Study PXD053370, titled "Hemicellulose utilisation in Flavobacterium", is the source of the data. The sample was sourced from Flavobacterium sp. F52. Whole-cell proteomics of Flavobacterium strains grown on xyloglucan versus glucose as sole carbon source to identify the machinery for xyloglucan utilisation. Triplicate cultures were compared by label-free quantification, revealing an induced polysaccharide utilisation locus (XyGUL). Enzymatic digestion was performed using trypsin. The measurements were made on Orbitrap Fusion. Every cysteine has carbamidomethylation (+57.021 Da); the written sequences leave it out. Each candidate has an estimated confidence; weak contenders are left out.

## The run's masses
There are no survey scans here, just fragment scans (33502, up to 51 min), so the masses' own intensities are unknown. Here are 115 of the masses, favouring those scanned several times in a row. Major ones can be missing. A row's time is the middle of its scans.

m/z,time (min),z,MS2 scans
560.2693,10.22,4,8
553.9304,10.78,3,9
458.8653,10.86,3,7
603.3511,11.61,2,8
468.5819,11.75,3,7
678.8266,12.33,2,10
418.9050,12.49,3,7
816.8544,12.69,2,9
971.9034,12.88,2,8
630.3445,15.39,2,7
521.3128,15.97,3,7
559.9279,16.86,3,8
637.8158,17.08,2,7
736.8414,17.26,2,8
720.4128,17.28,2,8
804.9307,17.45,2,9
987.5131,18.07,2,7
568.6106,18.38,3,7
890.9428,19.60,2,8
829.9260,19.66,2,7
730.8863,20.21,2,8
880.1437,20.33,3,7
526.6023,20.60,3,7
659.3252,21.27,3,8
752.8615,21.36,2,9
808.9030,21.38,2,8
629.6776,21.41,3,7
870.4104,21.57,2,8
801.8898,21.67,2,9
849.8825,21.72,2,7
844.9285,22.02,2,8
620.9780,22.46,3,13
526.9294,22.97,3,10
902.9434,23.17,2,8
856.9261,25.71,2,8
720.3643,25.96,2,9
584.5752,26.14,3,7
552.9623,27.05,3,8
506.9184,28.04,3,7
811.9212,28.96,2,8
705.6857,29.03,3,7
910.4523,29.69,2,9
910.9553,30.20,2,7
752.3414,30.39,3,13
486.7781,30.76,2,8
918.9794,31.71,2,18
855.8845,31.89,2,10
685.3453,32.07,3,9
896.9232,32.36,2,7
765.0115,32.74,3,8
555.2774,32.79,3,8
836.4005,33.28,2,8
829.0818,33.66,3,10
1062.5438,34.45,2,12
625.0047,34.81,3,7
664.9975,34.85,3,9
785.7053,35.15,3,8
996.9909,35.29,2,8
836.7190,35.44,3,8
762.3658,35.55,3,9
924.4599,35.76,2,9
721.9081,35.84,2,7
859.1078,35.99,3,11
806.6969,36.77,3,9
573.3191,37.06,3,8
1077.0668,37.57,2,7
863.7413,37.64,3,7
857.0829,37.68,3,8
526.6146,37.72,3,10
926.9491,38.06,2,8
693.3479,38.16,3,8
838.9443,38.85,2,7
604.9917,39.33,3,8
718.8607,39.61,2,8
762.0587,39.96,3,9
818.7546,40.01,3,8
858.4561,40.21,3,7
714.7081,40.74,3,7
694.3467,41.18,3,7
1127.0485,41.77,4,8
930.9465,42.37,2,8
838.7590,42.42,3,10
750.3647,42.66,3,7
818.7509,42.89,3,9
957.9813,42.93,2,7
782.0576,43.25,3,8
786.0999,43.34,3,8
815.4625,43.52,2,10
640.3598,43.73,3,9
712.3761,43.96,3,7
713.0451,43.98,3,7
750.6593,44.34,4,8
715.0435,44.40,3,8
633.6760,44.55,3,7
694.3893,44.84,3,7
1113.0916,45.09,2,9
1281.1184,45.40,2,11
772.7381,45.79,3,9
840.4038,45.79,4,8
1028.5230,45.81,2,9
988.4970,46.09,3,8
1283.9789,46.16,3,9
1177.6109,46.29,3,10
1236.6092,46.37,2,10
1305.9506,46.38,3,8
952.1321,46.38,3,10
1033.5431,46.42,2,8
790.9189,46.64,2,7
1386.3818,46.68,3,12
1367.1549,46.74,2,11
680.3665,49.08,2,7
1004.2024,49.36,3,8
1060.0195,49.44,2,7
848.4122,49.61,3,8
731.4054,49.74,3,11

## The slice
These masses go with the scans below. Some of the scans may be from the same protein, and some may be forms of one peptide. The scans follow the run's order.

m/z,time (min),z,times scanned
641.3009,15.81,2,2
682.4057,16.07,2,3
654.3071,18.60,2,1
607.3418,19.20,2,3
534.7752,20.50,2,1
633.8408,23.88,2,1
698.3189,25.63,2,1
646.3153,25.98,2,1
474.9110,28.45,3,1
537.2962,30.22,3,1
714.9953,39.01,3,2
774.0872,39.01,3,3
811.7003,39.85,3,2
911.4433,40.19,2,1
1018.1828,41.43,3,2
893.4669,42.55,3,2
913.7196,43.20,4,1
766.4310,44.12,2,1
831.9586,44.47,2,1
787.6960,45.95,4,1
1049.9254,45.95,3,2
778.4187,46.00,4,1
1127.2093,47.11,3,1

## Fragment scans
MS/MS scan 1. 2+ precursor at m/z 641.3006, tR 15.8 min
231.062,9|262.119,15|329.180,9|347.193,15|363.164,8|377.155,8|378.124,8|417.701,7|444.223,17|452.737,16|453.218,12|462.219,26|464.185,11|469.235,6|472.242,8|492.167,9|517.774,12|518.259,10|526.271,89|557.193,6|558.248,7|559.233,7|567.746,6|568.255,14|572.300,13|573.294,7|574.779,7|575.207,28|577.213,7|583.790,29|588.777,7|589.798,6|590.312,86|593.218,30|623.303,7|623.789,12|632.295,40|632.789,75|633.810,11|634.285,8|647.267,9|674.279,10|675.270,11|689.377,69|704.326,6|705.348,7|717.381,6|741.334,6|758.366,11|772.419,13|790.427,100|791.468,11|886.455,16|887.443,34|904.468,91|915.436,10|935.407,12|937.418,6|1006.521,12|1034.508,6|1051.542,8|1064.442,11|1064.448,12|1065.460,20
Match: DDFNTVKDEAK, probability 99%
Fragment matches: 790.427 -> y7, 904.468 -> y8, 526.271 -> y9++, 590.312 -> y5, 632.789 -> prec-NH3++, 689.377 -> y6, 632.295 -> prec-H2O++, 887.443 -> y8-NH3, 593.218 -> b5, 583.790 -> y10++, 575.207 -> b5-H2O, 462.219 -> y4, 444.223 -> y8-NH3++, 886.455 -> y8-H2O, 452.737 -> y8++, 262.119 -> FN internal, 347.193 -> y3, 568.255 -> b10++, 572.300 -> y5-H2O, 772.419 -> y7-H2O, 1064.448 -> b9, 935.407 -> b8, 675.270 -> b6-NH3, 674.279 -> b6-H2O, 492.167 -> b4, 329.180 -> y3-H2O, 231.062 -> b2, 1051.542 -> y9, 378.124 -> b3, 363.164 -> FNT internal, 574.779 -> y10-H2O++, 559.233 -> b10-H2O++, 573.294 -> y5-NH3, 1034.508 -> y9-NH3

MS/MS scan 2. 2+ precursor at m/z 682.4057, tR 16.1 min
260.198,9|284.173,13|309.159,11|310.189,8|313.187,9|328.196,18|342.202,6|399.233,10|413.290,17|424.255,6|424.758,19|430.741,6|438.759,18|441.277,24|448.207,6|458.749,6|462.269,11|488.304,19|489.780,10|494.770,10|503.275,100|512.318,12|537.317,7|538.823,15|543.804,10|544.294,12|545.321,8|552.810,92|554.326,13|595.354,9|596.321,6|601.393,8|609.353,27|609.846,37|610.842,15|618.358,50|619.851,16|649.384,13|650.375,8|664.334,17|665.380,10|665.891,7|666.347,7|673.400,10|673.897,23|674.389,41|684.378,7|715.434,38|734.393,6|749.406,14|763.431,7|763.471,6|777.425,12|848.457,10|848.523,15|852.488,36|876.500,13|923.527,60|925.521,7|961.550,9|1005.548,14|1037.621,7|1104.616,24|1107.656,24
Match: KQAIAHNIEVIK, probability 99%
Source protein: Xylose isomerase (BB050_03247, A0AAC9GKK7, Flavobacterium anhuiense)
Fragment matches: 503.275 -> b9++, 552.810 -> b10++, 923.527 -> y8, 618.358 -> y11++, 715.434 -> y6, 609.846 -> y11-NH3++, 852.488 -> y7, 609.353 -> b11++, 1104.616 -> b10, 1107.656 -> y10, 441.277 -> b4, 673.897 -> prec-NH3++, 488.304 -> y4, 438.759 -> b8++, 328.196 -> b3, 1005.548 -> b9, 554.326 -> y10++, 649.384 -> b6, 876.500 -> b8, 512.318 -> b5, 544.294 -> b10-NH3++, 462.269 -> y8++, 673.400 -> prec-H2O++, 494.770 -> b9-NH3++, 543.804 -> b10-H2O++, 260.198 -> y2, 313.187 -> QAI internal, 601.393 -> y5, 545.321 -> y10-H2O++, 310.189 -> b3-H2O, 763.431 -> b7, 342.202 -> IEV internal, 424.255 -> b4-NH3

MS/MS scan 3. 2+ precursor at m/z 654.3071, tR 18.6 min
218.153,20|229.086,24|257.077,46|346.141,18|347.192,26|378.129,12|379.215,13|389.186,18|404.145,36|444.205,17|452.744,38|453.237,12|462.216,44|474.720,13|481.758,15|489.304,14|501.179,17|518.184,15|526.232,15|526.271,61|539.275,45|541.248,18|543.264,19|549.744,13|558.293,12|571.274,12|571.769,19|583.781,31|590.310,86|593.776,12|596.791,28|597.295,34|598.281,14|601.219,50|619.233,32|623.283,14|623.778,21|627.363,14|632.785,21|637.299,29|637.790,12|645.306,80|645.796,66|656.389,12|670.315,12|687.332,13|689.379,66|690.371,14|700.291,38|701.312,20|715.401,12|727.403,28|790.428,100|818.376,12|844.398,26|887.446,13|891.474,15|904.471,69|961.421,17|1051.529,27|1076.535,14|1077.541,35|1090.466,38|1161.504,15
Compared with scan 1, the neutral mass is about 26.01 Da heavier. The peaks in common include that scan's y5, y6, y7, y8, y8++, y9, y9++ and y10++. Moved by the same mass: that scan's b2 to 257.077, b3 to 404.145, b4 to 518.184, b5 to 619.233, b8 to 961.421.
Match: [Delta:H(2)C(2)]-DDFNTVKDEAK, probability 85%
Fragment matches: 790.428 -> y7, 590.310 -> y5, 645.306 -> prec-H2O++, 904.471 -> y8, 645.796 -> prec-NH3++, 689.379 -> y6, 526.271 -> y9++, 601.219 -> b5-H2O, 257.077 -> b2, 462.216 -> y4, 700.291 -> b6-H2O, 1090.466 -> b9, 452.744 -> y8++, 404.145 -> b3, 619.233 -> b5, 583.781 -> y10++, 1051.529 -> y9, 347.192 -> y3, 229.086 -> a2, 218.153 -> y2, 444.205 -> y4-H2O, 961.421 -> b8, 1161.504 -> b10, 518.184 -> b4, 887.446 -> y8-NH3

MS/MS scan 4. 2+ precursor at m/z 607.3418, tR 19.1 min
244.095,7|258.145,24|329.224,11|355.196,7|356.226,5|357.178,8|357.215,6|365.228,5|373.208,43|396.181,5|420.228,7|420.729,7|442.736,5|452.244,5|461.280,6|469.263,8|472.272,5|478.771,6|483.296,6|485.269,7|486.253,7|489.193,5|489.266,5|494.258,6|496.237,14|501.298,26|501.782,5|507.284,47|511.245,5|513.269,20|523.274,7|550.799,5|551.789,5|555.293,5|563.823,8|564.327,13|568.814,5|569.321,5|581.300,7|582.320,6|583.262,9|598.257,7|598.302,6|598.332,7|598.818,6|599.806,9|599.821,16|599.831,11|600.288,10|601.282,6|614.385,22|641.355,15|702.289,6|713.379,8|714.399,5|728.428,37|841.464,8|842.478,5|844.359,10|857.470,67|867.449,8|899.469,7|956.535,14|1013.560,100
Match: SIGVENLKPEK, probability 99%
Fragment matches: 1013.560 -> y9, 857.470 -> y7, 507.284 -> y9++, 373.208 -> y3, 728.428 -> y6, 501.298 -> y4, 258.145 -> b3, 614.385 -> y5, 956.535 -> y8, 600.288 -> b6, 583.262 -> b6-NH3, 841.464 -> b8, 357.178 -> ENL internal, 563.823 -> y10++, 713.379 -> b7, 420.729 -> y7-NH3++, 598.332 -> prec-H2O++, 486.253 -> b5, 355.196 -> y3-H2O, 485.269 -> ENLK internal, 420.228 -> y7-H2O++, 478.771 -> y8++, 598.818 -> prec-NH3++, 357.215 -> b4, 483.296 -> y4-H2O, 356.226 -> NLK internal

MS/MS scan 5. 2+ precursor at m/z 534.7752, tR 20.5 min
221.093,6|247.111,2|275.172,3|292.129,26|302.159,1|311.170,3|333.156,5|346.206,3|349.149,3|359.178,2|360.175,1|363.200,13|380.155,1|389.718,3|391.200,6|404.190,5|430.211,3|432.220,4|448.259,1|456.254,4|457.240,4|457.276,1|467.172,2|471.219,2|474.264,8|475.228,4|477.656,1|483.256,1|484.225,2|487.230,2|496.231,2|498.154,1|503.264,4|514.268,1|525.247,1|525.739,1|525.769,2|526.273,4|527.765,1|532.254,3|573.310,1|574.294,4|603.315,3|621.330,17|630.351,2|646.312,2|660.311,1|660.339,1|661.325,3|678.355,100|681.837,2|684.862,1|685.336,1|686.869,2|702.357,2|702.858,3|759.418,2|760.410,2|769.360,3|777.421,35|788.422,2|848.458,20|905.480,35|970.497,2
Match: YGAVGFQAAGK, probability 99%
Fragment matches: 678.355 -> y7, 777.421 -> y8, 905.480 -> y10, 292.129 -> b3, 848.458 -> y9, 621.330 -> y6, 363.200 -> a4, 474.264 -> y5, 221.093 -> b2, 391.200 -> b4, 404.190 -> GFQA internal, 333.156 -> GFQ internal, 432.220 -> VGFQ internal, 457.240 -> y5-NH3, 275.172 -> y3, 346.206 -> y4, 661.325 -> y7-NH3, 430.211 -> b5-H2O, 311.170 -> y6++, 525.769 -> prec-H2O++

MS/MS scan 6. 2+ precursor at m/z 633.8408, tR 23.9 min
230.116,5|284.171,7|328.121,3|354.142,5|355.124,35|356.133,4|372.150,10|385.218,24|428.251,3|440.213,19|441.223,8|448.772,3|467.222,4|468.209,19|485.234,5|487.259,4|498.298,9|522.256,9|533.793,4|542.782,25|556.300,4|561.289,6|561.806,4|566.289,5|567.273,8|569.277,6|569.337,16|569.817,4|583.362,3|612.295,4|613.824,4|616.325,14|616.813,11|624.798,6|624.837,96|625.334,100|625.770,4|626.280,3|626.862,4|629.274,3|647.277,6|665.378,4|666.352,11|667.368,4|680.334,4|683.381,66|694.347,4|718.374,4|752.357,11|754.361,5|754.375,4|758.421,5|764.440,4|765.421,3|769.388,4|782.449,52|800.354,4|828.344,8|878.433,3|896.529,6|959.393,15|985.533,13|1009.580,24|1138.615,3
Match: QENLVNAITHK, probability 99%
Fragment matches: 625.334 -> prec-NH3++, 624.837 -> prec-H2O++, 683.381 -> y6, 782.449 -> y7, 355.124 -> b3-NH3, 1009.580 -> y9, 385.218 -> y3, 468.209 -> b4-NH3, 569.337 -> y5, 752.357 -> b7-NH3, 666.352 -> y6-NH3, 372.150 -> b3, 498.298 -> y4, 567.273 -> b5-NH3, 284.171 -> y2, 485.234 -> b4, 354.142 -> b3-H2O, 230.116 -> a2, 566.289 -> b5-H2O, 467.222 -> b4-H2O, 569.817 -> y10++, 764.440 -> y7-H2O, 680.334 -> b6-H2O, 665.378 -> y6-H2O, 769.388 -> b7, 1138.615 -> y10, 765.421 -> y7-NH3

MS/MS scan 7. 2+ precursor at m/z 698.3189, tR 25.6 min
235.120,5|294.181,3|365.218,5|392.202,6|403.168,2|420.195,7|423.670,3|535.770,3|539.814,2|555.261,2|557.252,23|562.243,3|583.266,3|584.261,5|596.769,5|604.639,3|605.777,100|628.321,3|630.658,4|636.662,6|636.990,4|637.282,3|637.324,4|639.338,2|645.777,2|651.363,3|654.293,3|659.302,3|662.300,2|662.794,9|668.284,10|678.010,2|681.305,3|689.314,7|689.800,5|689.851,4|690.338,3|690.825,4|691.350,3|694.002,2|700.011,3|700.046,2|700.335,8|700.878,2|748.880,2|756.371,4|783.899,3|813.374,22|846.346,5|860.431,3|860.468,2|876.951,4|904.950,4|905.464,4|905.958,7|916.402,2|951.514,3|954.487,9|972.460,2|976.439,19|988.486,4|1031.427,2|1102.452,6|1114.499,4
Match: ANPHYGEFDAFK, probability 99%
Fragment matches: 605.777 -> y10++, 557.252 -> y9++, 813.374 -> y7, 976.439 -> y8, 662.794 -> y11++, 420.195 -> b4, 689.314 -> prec-H2O++, 392.202 -> a4, 1102.452 -> b10, 596.769 -> y10-H2O++, 689.800 -> prec-NH3++, 365.218 -> y3, 235.120 -> PH internal, 756.371 -> y6, 294.181 -> y2, 654.293 -> y11-NH3++, 583.266 -> b5, 1031.427 -> b9, 403.168 -> b4-NH3, 916.402 -> b8

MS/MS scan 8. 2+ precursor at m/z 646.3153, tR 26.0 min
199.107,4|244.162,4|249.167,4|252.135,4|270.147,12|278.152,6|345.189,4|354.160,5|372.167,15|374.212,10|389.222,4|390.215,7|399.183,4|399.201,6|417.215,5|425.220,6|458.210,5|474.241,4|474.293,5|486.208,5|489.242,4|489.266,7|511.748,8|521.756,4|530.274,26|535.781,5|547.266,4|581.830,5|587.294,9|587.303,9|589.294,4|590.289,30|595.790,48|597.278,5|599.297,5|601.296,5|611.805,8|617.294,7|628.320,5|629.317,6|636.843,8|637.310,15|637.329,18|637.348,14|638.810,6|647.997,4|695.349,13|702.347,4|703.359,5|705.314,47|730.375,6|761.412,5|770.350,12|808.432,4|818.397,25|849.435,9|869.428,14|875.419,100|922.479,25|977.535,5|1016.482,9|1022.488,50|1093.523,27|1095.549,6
Match: TPAFGLDTDQAR, probability 99%
Fragment matches: 875.419 -> y8, 1022.488 -> y9, 595.790 -> y11++, 705.314 -> y6, 590.289 -> y5, 1093.523 -> y10, 818.397 -> y7, 637.310 -> prec-H2O++, 270.147 -> b3, 374.212 -> y3, 511.748 -> y9++, 399.201 -> b4-H2O, 417.215 -> b4, 601.296 -> PAFGLD internal, 199.107 -> b2, 547.266 -> y10++, 489.242 -> y4, 702.347 -> b7, 474.241 -> b5, 252.135 -> b3-H2O

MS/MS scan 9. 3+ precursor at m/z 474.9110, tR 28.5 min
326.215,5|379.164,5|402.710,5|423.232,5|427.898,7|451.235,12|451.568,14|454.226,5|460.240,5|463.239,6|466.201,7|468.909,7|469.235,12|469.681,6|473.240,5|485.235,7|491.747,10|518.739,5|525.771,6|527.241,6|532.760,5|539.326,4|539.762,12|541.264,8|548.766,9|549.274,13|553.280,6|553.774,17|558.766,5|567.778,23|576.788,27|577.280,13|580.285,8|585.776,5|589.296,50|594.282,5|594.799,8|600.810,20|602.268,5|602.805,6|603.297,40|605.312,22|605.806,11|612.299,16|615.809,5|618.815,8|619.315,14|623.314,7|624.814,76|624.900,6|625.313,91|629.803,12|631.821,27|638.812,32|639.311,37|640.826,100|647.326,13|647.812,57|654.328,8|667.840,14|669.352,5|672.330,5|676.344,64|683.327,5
Match: no confident match

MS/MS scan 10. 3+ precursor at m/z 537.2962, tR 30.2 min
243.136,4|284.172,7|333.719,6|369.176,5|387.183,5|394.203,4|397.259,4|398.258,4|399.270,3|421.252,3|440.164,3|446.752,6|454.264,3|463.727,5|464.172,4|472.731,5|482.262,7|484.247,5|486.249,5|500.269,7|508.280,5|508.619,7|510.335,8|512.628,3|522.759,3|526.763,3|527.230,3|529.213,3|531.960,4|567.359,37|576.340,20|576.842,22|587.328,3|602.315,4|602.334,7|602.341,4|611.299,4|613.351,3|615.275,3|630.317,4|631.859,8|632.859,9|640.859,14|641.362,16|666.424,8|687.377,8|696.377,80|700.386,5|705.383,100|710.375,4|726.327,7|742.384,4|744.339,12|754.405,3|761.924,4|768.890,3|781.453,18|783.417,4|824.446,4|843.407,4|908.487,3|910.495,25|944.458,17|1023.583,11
Match: SIEEKIEDVGLLHK, probability 75%; SLEEKIEDVGLLHK, probability 25%
These differ only by I and L, which have the same mass.
Source protein: Xylose isomerase (BB050_03247, A0AAC9GKK7, Flavobacterium anhuiense)
Fragment matches, assuming the first: 705.383 -> y12++, 696.377 -> y12-H2O++, 567.359 -> y5, 910.495 -> y8, 576.842 -> y10++ isotope, 576.340 -> y10++, 781.453 -> y7, 944.458 -> b8, 641.362 -> y11++ isotope, 640.859 -> y11++, 1023.583 -> y9, 631.859 -> y11-H2O++, 666.424 -> y6, 510.335 -> y4, 500.269 -> IEEK internal, 284.172 -> y2, 333.719 -> y6++, 446.752 -> y8-H2O++, 387.183 -> EEK internal, 463.727 -> b8-H2O++, 700.386 -> b6, 369.176 -> EEK-H2O internal, 472.731 -> b8++, 761.924 -> y13++, 397.259 -> y3, 421.252 -> GLLH internal

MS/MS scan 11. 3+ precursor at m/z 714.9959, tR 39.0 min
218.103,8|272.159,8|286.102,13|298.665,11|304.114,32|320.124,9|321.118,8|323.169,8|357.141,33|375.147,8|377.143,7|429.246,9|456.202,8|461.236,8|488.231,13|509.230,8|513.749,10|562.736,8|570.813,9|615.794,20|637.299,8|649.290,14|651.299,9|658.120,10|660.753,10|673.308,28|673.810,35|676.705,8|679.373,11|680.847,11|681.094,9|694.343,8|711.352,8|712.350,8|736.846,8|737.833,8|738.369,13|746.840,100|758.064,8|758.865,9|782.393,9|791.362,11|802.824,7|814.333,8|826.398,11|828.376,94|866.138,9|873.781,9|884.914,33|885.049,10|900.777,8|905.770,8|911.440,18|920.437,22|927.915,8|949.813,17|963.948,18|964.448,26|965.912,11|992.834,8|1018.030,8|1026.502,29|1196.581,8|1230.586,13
Match: SESALYFDGFTVDDHGNIR, probability 99%
Source protein: Polysaccharide export protein (NU08_3084, A0A444VWC6, Flavobacterium anhuiense)
Fragment matches: 746.840 -> y13++, 828.376 -> y14++, 673.810 -> y12++ isotope, 357.141 -> b4-H2O, 884.914 -> y15++, 304.114 -> b3, 1026.502 -> y9, 673.308 -> y12++, 964.448 -> y17++ isotope, 920.437 -> y16++, 615.794 -> y11++, 963.948 -> y17++, 911.440 -> y16-H2O++, 488.231 -> b5, 1230.586 -> y11, 286.102 -> b3-H2O, 298.665 -> y5++, 513.749 -> y9++, 651.299 -> b6, 320.124 -> FDG internal, 375.147 -> b4, 272.159 -> SAL internal, 737.833 -> y13-H2O++, 711.352 -> y6

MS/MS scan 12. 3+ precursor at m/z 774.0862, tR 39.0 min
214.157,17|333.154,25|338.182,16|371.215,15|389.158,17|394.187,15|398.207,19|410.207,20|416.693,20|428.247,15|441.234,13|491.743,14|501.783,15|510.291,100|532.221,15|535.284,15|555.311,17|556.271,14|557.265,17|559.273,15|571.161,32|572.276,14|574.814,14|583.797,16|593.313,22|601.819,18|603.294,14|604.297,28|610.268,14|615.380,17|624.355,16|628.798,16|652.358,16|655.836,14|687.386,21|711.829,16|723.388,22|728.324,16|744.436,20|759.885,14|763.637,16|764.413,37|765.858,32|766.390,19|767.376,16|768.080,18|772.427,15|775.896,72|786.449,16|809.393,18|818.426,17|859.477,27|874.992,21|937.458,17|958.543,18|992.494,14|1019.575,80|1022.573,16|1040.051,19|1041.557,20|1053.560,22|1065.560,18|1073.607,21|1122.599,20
Match: QINAFIVSQNSVPGIQLAHAGR, probability 60%
Fragment matches: 510.291 -> y10++, 1019.575 -> y10, 333.154 -> NAF internal, 687.386 -> b6, 410.207 -> b4-NH3, 1040.051 -> y20++, 768.080 -> prec-H2O+++, 214.157 -> a2, 557.265 -> b5-NH3, 786.449 -> b7, 624.355 -> y6, 338.182 -> b3-H2O, 428.247 -> IVSQ internal, 501.783 -> y10-NH3++

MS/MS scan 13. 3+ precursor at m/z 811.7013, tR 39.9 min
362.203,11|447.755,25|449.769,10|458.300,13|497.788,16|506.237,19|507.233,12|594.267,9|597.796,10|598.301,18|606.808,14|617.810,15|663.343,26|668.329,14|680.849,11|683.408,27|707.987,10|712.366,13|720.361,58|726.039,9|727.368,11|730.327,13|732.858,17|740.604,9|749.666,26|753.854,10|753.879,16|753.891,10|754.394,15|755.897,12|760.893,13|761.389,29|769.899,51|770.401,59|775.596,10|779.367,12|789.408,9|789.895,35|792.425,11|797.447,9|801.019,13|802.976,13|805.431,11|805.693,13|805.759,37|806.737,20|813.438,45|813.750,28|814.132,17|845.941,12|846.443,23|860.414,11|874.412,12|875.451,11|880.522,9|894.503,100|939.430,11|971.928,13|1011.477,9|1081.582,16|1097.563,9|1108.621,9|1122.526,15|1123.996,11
Match: SVENKDDMDFIQHFSFMNTK, probability 60%
Fragment matches: 749.666 -> y18+++, 506.237 -> y8++, 617.810 -> y10-H2O++, 805.693 -> prec-H2O+++, 874.412 -> y7, 362.203 -> y3, 1123.996 -> y18++, 1011.477 -> y8

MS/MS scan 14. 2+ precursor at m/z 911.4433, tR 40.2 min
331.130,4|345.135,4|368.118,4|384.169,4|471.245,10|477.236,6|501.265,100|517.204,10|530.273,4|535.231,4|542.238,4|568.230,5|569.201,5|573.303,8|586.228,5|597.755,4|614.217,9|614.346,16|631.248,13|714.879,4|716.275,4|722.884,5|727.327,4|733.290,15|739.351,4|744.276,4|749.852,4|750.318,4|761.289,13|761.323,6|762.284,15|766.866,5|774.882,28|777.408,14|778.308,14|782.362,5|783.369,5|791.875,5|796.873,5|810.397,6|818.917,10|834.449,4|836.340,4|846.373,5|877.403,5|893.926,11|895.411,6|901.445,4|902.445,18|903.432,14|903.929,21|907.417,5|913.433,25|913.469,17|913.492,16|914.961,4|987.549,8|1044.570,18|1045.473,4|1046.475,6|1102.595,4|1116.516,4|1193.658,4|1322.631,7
Match: WSQDNFGPIYIPEAGK, probability 99%
Fragment matches: 501.265 -> y5, 774.882 -> y14++, 902.445 -> prec-H2O++, 1044.570 -> y10, 614.346 -> y6, 778.308 -> b6, 777.408 -> y7, 761.289 -> b6-NH3, 631.248 -> b5, 517.204 -> b4, 614.217 -> b5-NH3, 987.549 -> y9, 750.318 -> a6, 384.169 -> b3-H2O, 1045.473 -> b9

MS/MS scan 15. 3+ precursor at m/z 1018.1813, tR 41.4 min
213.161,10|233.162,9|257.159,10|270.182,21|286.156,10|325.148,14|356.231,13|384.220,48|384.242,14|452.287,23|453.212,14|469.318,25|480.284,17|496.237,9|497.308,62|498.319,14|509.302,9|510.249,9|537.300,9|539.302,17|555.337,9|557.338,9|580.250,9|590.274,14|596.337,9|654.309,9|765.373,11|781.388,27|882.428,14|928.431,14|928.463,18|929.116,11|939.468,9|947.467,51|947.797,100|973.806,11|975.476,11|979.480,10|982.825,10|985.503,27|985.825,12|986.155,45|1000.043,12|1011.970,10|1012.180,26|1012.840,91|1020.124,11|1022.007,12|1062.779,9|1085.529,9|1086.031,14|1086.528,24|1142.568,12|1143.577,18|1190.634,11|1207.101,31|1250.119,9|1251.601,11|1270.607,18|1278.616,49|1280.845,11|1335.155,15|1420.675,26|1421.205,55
Match: VIGNLGSEIEFFSVDEKLDEIKEEQGK, probability 90%
Fragment matches: 497.308 -> b5, 947.467 -> y16++, 1278.616 -> y22++, 384.220 -> b4, 1012.180 -> prec-H2O+++, 1420.675 -> y25++, 1086.528 -> y18++ 2nd isotope, 270.182 -> b3, 480.284 -> b5-NH3, 1335.155 -> y23++, 590.274 -> y5, 1086.031 -> y18++ isotope, 1142.568 -> b11-NH3, 213.161 -> b2, 1250.119 -> y21++, 537.300 -> b6-NH3, 1085.529 -> y18++

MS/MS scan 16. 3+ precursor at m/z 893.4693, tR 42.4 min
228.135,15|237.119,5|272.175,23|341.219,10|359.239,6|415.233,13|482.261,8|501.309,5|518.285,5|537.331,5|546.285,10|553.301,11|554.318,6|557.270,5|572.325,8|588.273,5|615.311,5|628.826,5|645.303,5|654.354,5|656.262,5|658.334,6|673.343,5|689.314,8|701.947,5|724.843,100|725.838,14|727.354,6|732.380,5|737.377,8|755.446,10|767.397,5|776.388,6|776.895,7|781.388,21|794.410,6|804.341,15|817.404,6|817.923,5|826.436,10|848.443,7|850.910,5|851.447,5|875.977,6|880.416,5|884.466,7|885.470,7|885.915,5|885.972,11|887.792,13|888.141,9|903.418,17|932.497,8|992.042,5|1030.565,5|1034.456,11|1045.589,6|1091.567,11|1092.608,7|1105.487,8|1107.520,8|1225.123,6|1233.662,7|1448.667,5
Match: unassigned

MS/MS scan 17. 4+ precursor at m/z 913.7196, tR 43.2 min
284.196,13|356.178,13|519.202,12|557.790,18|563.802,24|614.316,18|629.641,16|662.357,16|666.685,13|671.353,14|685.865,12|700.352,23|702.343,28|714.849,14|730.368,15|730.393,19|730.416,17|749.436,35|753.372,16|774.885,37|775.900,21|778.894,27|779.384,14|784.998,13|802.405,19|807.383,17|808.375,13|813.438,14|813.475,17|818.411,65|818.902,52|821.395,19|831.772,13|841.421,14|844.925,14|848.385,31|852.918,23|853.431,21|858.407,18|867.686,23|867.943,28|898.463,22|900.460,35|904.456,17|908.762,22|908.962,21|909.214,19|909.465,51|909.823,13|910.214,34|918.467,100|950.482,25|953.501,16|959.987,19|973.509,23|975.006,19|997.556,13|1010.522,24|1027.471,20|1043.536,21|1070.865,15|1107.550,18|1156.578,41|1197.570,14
Match: AIEKEELGKDNITDFLTVSFSSTDYVGHLLGPR, probability 90%
Fragment matches: 918.467 -> y17++, 818.411 -> y15++, 909.465 -> prec-NH3++++, 1156.578 -> y21++, 774.885 -> y14++, 900.460 -> b16-NH3++, 749.436 -> y7, 867.943 -> y16++, 778.894 -> b14++, 950.482 -> b17-H2O++, 563.802 -> y10++, 867.686 -> y31++++, 700.352 -> b6, 853.431 -> b8-NH3, 908.962 -> b16++, 1043.536 -> b19-H2O++, 975.006 -> y18++, 909.214 -> prec-H2O++++, 614.316 -> b11++, 1070.865 -> b29+++, 813.438 -> b7, 284.196 -> LLG internal

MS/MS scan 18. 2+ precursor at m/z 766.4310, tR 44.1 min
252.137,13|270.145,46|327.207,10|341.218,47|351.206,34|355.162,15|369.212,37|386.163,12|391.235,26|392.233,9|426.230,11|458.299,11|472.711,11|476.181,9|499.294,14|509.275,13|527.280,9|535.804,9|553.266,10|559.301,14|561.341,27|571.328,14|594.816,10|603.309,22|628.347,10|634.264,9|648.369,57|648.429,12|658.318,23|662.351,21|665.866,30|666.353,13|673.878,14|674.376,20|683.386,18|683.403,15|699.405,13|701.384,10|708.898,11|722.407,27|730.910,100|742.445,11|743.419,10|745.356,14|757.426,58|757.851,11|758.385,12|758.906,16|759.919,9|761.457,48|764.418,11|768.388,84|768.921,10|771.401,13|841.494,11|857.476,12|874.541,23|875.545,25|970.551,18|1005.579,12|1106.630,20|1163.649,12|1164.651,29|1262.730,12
Match: APTVGTMLLSGIMLK, probability 99%
Source protein: NADH-quinone oxidoreductase subunit M (nuoM, A0AAC9D142, Flavobacterium anhuiense)
Fragment matches: 730.910 -> y14++, 757.426 -> prec-H2O++, 648.369 -> y6, 761.457 -> y7, 341.218 -> a4, 270.145 -> b3, 369.212 -> b4, 351.206 -> b4-H2O, 561.341 -> y5, 722.407 -> y14-NH3++, 391.235 -> y3, 875.545 -> y8 isotope, 874.541 -> y8, 658.318 -> b7, 674.376 -> y13-NH3++ isotope, 1106.630 -> y10, 673.878 -> y13-NH3++, 509.275 -> b6-H2O, 252.137 -> b3-H2O, 771.401 -> b8, 1005.579 -> y9, 1262.730 -> y12, 1163.649 -> y11, 426.230 -> b5, 527.280 -> b6

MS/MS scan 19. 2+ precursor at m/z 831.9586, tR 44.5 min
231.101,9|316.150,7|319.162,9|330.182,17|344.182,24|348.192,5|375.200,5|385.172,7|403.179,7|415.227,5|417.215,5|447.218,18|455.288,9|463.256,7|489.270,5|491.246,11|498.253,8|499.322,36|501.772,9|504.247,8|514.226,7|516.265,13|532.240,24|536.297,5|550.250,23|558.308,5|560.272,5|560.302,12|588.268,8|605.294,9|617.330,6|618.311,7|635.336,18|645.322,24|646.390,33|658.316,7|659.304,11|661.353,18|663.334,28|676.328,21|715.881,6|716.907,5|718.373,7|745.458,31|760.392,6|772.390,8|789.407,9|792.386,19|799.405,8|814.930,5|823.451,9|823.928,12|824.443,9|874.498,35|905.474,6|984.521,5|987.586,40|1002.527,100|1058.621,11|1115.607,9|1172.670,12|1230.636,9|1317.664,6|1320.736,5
Match: TELFNALEVFPAIAK, probability 99%
Source protein: ribonucleoside-diphosphate reductase (nrdB_1, A0A1G5K716, Flavobacterium anhuiense)
Fragment matches: 987.586 -> y9, 499.322 -> y5, 874.498 -> y8, 646.390 -> y6, 745.458 -> y7, 344.182 -> b3, 676.328 -> b6, 1172.670 -> y11, 659.304 -> b6-NH3, 1058.621 -> y10, 491.246 -> b4, 789.407 -> b7, 823.451 -> prec-NH3++, 605.294 -> b5, 231.101 -> b2, 504.247 -> ELFN internal, 588.268 -> b5-NH3, 772.390 -> b7-NH3, 658.316 -> b6-H2O, 463.256 -> a4, 375.200 -> LFN internal, 489.270 -> LEVF internal, 716.907 -> y13++

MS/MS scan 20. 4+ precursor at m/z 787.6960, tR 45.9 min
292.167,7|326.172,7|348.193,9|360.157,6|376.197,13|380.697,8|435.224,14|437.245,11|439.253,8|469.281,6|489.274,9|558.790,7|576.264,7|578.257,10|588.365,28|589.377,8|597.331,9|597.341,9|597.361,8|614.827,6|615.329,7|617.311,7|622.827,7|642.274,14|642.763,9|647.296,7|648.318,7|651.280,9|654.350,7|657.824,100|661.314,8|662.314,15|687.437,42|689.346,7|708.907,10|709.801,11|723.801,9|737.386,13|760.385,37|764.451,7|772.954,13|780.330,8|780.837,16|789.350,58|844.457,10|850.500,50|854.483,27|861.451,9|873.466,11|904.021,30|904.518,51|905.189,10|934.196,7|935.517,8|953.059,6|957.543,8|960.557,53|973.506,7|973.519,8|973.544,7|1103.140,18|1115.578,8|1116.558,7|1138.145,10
Match: IAYSPEVIAGNIIVYKPIENLYVSLLQK, probability 99%
Fragment matches: 960.557 -> y16++, 904.518 -> y15++ isotope, 850.500 -> y7, 687.437 -> y6, 760.385 -> b7, 904.021 -> y15++, 588.365 -> y5, 854.483 -> y14++, 435.224 -> b4, 772.954 -> y13++, 873.466 -> b8, 708.907 -> y12++, 905.189 -> y24+++, 1138.145 -> y20++, 348.193 -> b3, 661.314 -> b6, 439.253 -> PEVI internal, 1115.578 -> b11, 764.451 -> y13-NH3++, 326.172 -> PEV internal, 934.196 -> y25+++

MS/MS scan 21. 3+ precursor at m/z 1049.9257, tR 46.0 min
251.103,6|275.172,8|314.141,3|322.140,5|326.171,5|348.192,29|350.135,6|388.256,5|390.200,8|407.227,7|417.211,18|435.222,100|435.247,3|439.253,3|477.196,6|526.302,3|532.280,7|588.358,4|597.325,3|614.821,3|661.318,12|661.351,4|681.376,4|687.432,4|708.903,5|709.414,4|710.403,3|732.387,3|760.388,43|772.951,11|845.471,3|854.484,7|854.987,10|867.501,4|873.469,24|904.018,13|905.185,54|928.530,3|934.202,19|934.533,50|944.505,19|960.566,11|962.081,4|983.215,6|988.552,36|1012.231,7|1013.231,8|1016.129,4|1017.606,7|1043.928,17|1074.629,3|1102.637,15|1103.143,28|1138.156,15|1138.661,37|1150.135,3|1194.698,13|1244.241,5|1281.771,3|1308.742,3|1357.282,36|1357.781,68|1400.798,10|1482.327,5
Same neutral mass as scan 20, at another charge and at about the same time. Recurring here: that scan's y6, y12++, y13++, y14++, y15++, y16++, y20++ and y25+++.
Match: IAYSPEVIAGNIIVYKPIENLYVSLLQK, probability 99%
Fragment matches: 435.222 -> b4, 1357.781 -> y24++ isotope, 934.533 -> y25+++ isotope, 760.388 -> b7, 1138.661 -> y20++ isotope, 1357.282 -> y24++, 988.552 -> y26+++, 348.192 -> b3, 1103.143 -> y19++ isotope, 873.469 -> b8, 934.202 -> y25+++, 944.505 -> b9, 417.211 -> b4-H2O, 1043.928 -> prec-H2O+++, 1102.637 -> y19++, 1138.156 -> y20++, 1194.698 -> y21++, 904.018 -> y15++, 661.318 -> b6, 960.566 -> y16++, 772.951 -> y13++, 854.987 -> y14++ isotope, 1400.798 -> y25++, 275.172 -> y2, 532.280 -> b5, 1012.231 -> y27+++, 407.227 -> a4, 854.484 -> y14++, 251.103 -> YS internal, 477.196 -> YSPE internal, 322.140 -> AYS internal, 388.256 -> y3, 1482.327 -> y26++, 326.171 -> PEV internal, 1244.241 -> y22++, 708.903 -> y12++, 687.432 -> y6, 845.471 -> y14-H2O++, 1308.742 -> y23++, 439.253 -> PEVI internal, 732.387 -> a7

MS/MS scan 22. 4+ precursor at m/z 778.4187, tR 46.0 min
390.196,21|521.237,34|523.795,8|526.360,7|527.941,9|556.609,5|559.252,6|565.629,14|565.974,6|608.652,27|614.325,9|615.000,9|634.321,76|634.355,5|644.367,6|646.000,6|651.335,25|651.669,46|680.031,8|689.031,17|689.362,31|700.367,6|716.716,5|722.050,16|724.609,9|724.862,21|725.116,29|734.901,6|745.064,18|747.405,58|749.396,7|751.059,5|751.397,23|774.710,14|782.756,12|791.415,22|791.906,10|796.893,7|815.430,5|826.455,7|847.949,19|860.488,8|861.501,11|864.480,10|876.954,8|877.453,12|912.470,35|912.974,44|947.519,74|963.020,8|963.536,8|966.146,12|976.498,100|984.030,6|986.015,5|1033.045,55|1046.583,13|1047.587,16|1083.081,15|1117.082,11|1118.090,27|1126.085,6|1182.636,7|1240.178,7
Match: AQTLVDLGHHLPNANIEQIVSLLLMENK, probability 90%
Source protein: Xylose isomerase (BB050_03247, A0AAC9GKK7, Flavobacterium anhuiense)
Fragment matches: 976.498 -> b18++, 634.321 -> y5, 947.519 -> y8, 747.405 -> y6, 1033.045 -> b19++, 651.669 -> b18+++ isotope, 912.974 -> b17++ isotope, 912.470 -> b17++, 521.237 -> y4, 689.362 -> b19+++ isotope, 608.652 -> b17+++, 651.335 -> b18+++, 791.415 -> b15++, 390.196 -> y3, 847.949 -> b16++, 689.031 -> b19+++, 722.050 -> b20+++, 1047.587 -> y9 isotope, 565.629 -> b16+++, 1046.583 -> y9, 1117.082 -> b21-H2O++, 527.941 -> b15+++, 860.488 -> y7, 523.795 -> y9++, 826.455 -> b23+++, 1182.636 -> b22++, 644.367 -> y11++, 1126.085 -> b21++, 700.367 -> y12-NH3++, 751.059 -> b21+++

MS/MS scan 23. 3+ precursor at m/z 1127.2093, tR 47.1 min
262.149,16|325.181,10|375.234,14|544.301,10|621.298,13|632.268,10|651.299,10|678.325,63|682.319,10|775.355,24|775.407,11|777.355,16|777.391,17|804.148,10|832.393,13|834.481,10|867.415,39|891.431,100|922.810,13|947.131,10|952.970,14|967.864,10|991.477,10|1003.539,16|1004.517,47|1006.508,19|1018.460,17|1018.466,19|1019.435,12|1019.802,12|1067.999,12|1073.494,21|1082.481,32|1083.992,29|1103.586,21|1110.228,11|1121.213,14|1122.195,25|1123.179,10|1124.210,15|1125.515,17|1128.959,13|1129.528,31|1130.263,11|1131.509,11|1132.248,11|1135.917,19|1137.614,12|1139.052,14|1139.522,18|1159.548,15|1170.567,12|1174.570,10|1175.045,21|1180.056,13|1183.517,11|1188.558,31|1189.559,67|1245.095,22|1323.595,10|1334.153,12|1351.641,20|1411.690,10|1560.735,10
Match: GLQVQNHN[Deamidated]GDWIDAIAADDELVINVGDMLSR, probability 60%; GLQVQN[Deamidated]HNGDWIDAIAADDELVINVGDMLSR, probability 15%
Too few site-determining ions to place the modification firmly.
Fragment matches, assuming the first: 891.431 -> y8, 678.325 -> y6, 1004.517 -> y9, 867.415 -> b16++, 1082.481 -> b20++, 1188.558 -> b22++, 775.355 -> b14++, 1245.095 -> b23++, 1103.586 -> y10, 1351.641 -> b25++, 777.391 -> b7, 262.149 -> y2, 375.234 -> y3, 1121.213 -> prec-H2O+++, 1180.056 -> b22-NH3++, 621.298 -> y5, 682.319 -> b12++

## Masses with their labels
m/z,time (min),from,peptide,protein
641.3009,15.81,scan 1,DDFNTVKDEAK,-
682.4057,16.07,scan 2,KQAIAHNIEVIK,Xylose isomerase (A0AAC9GKK7)
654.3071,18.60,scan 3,[Delta:H(2)C(2)]-DDFNTVKDEAK,-
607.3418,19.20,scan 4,SIGVENLKPEK,-
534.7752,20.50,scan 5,YGAVGFQAAGK,-
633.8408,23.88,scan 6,QENLVNAITHK,-
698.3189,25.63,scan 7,ANPHYGEFDAFK,-
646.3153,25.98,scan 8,TPAFGLDTDQAR,-
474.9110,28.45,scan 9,unlabelled,-
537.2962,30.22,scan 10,SIEEKIEDVGLLHK (I or L uncertain),Xylose isomerase (A0AAC9GKK7)
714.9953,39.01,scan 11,SESALYFDGFTVDDHGNIR,Polysaccharide export protein (A0A444VWC6)
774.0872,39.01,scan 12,QINAFIVSQNSVPGIQLAHAGR (uncertain),-
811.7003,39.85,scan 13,SVENKDDMDFIQHFSFMNTK (uncertain),-
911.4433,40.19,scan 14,WSQDNFGPIYIPEAGK,-
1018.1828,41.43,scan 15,VIGNLGSEIEFFSVDEKLDEIKEEQGK,-
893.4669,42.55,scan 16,unlabelled,-
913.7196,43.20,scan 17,AIEKEELGKDNITDFLTVSFSSTDYVGHLLGPR,-
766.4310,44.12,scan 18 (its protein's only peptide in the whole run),APTVGTMLLSGIMLK,nuoM (rests on one peptide)
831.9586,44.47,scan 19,TELFNALEVFPAIAK,ribonucleoside-diphosphate reductase (A0A1G5K716)
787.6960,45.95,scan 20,IAYSPEVIAGNIIVYKPIENLYVSLLQK,-
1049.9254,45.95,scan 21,IAYSPEVIAGNIIVYKPIENLYVSLLQK,-
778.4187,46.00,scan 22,AQTLVDLGHHLPNANIEQIVSLLLMENK,Xylose isomerase (A0AAC9GKK7)
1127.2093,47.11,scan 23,GLQVQNHN[Deamidated]GDWIDAIAADDELVINVGDMLSR (uncertain),-

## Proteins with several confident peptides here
- Scans 2, 10 and 22: 3 peptides of Xylose isomerase (BB050_03247, A0AAC9GKK7, Flavobacterium anhuiense). These scans cover residues 70-83, 149-160 and 243-270 of its 424 residues.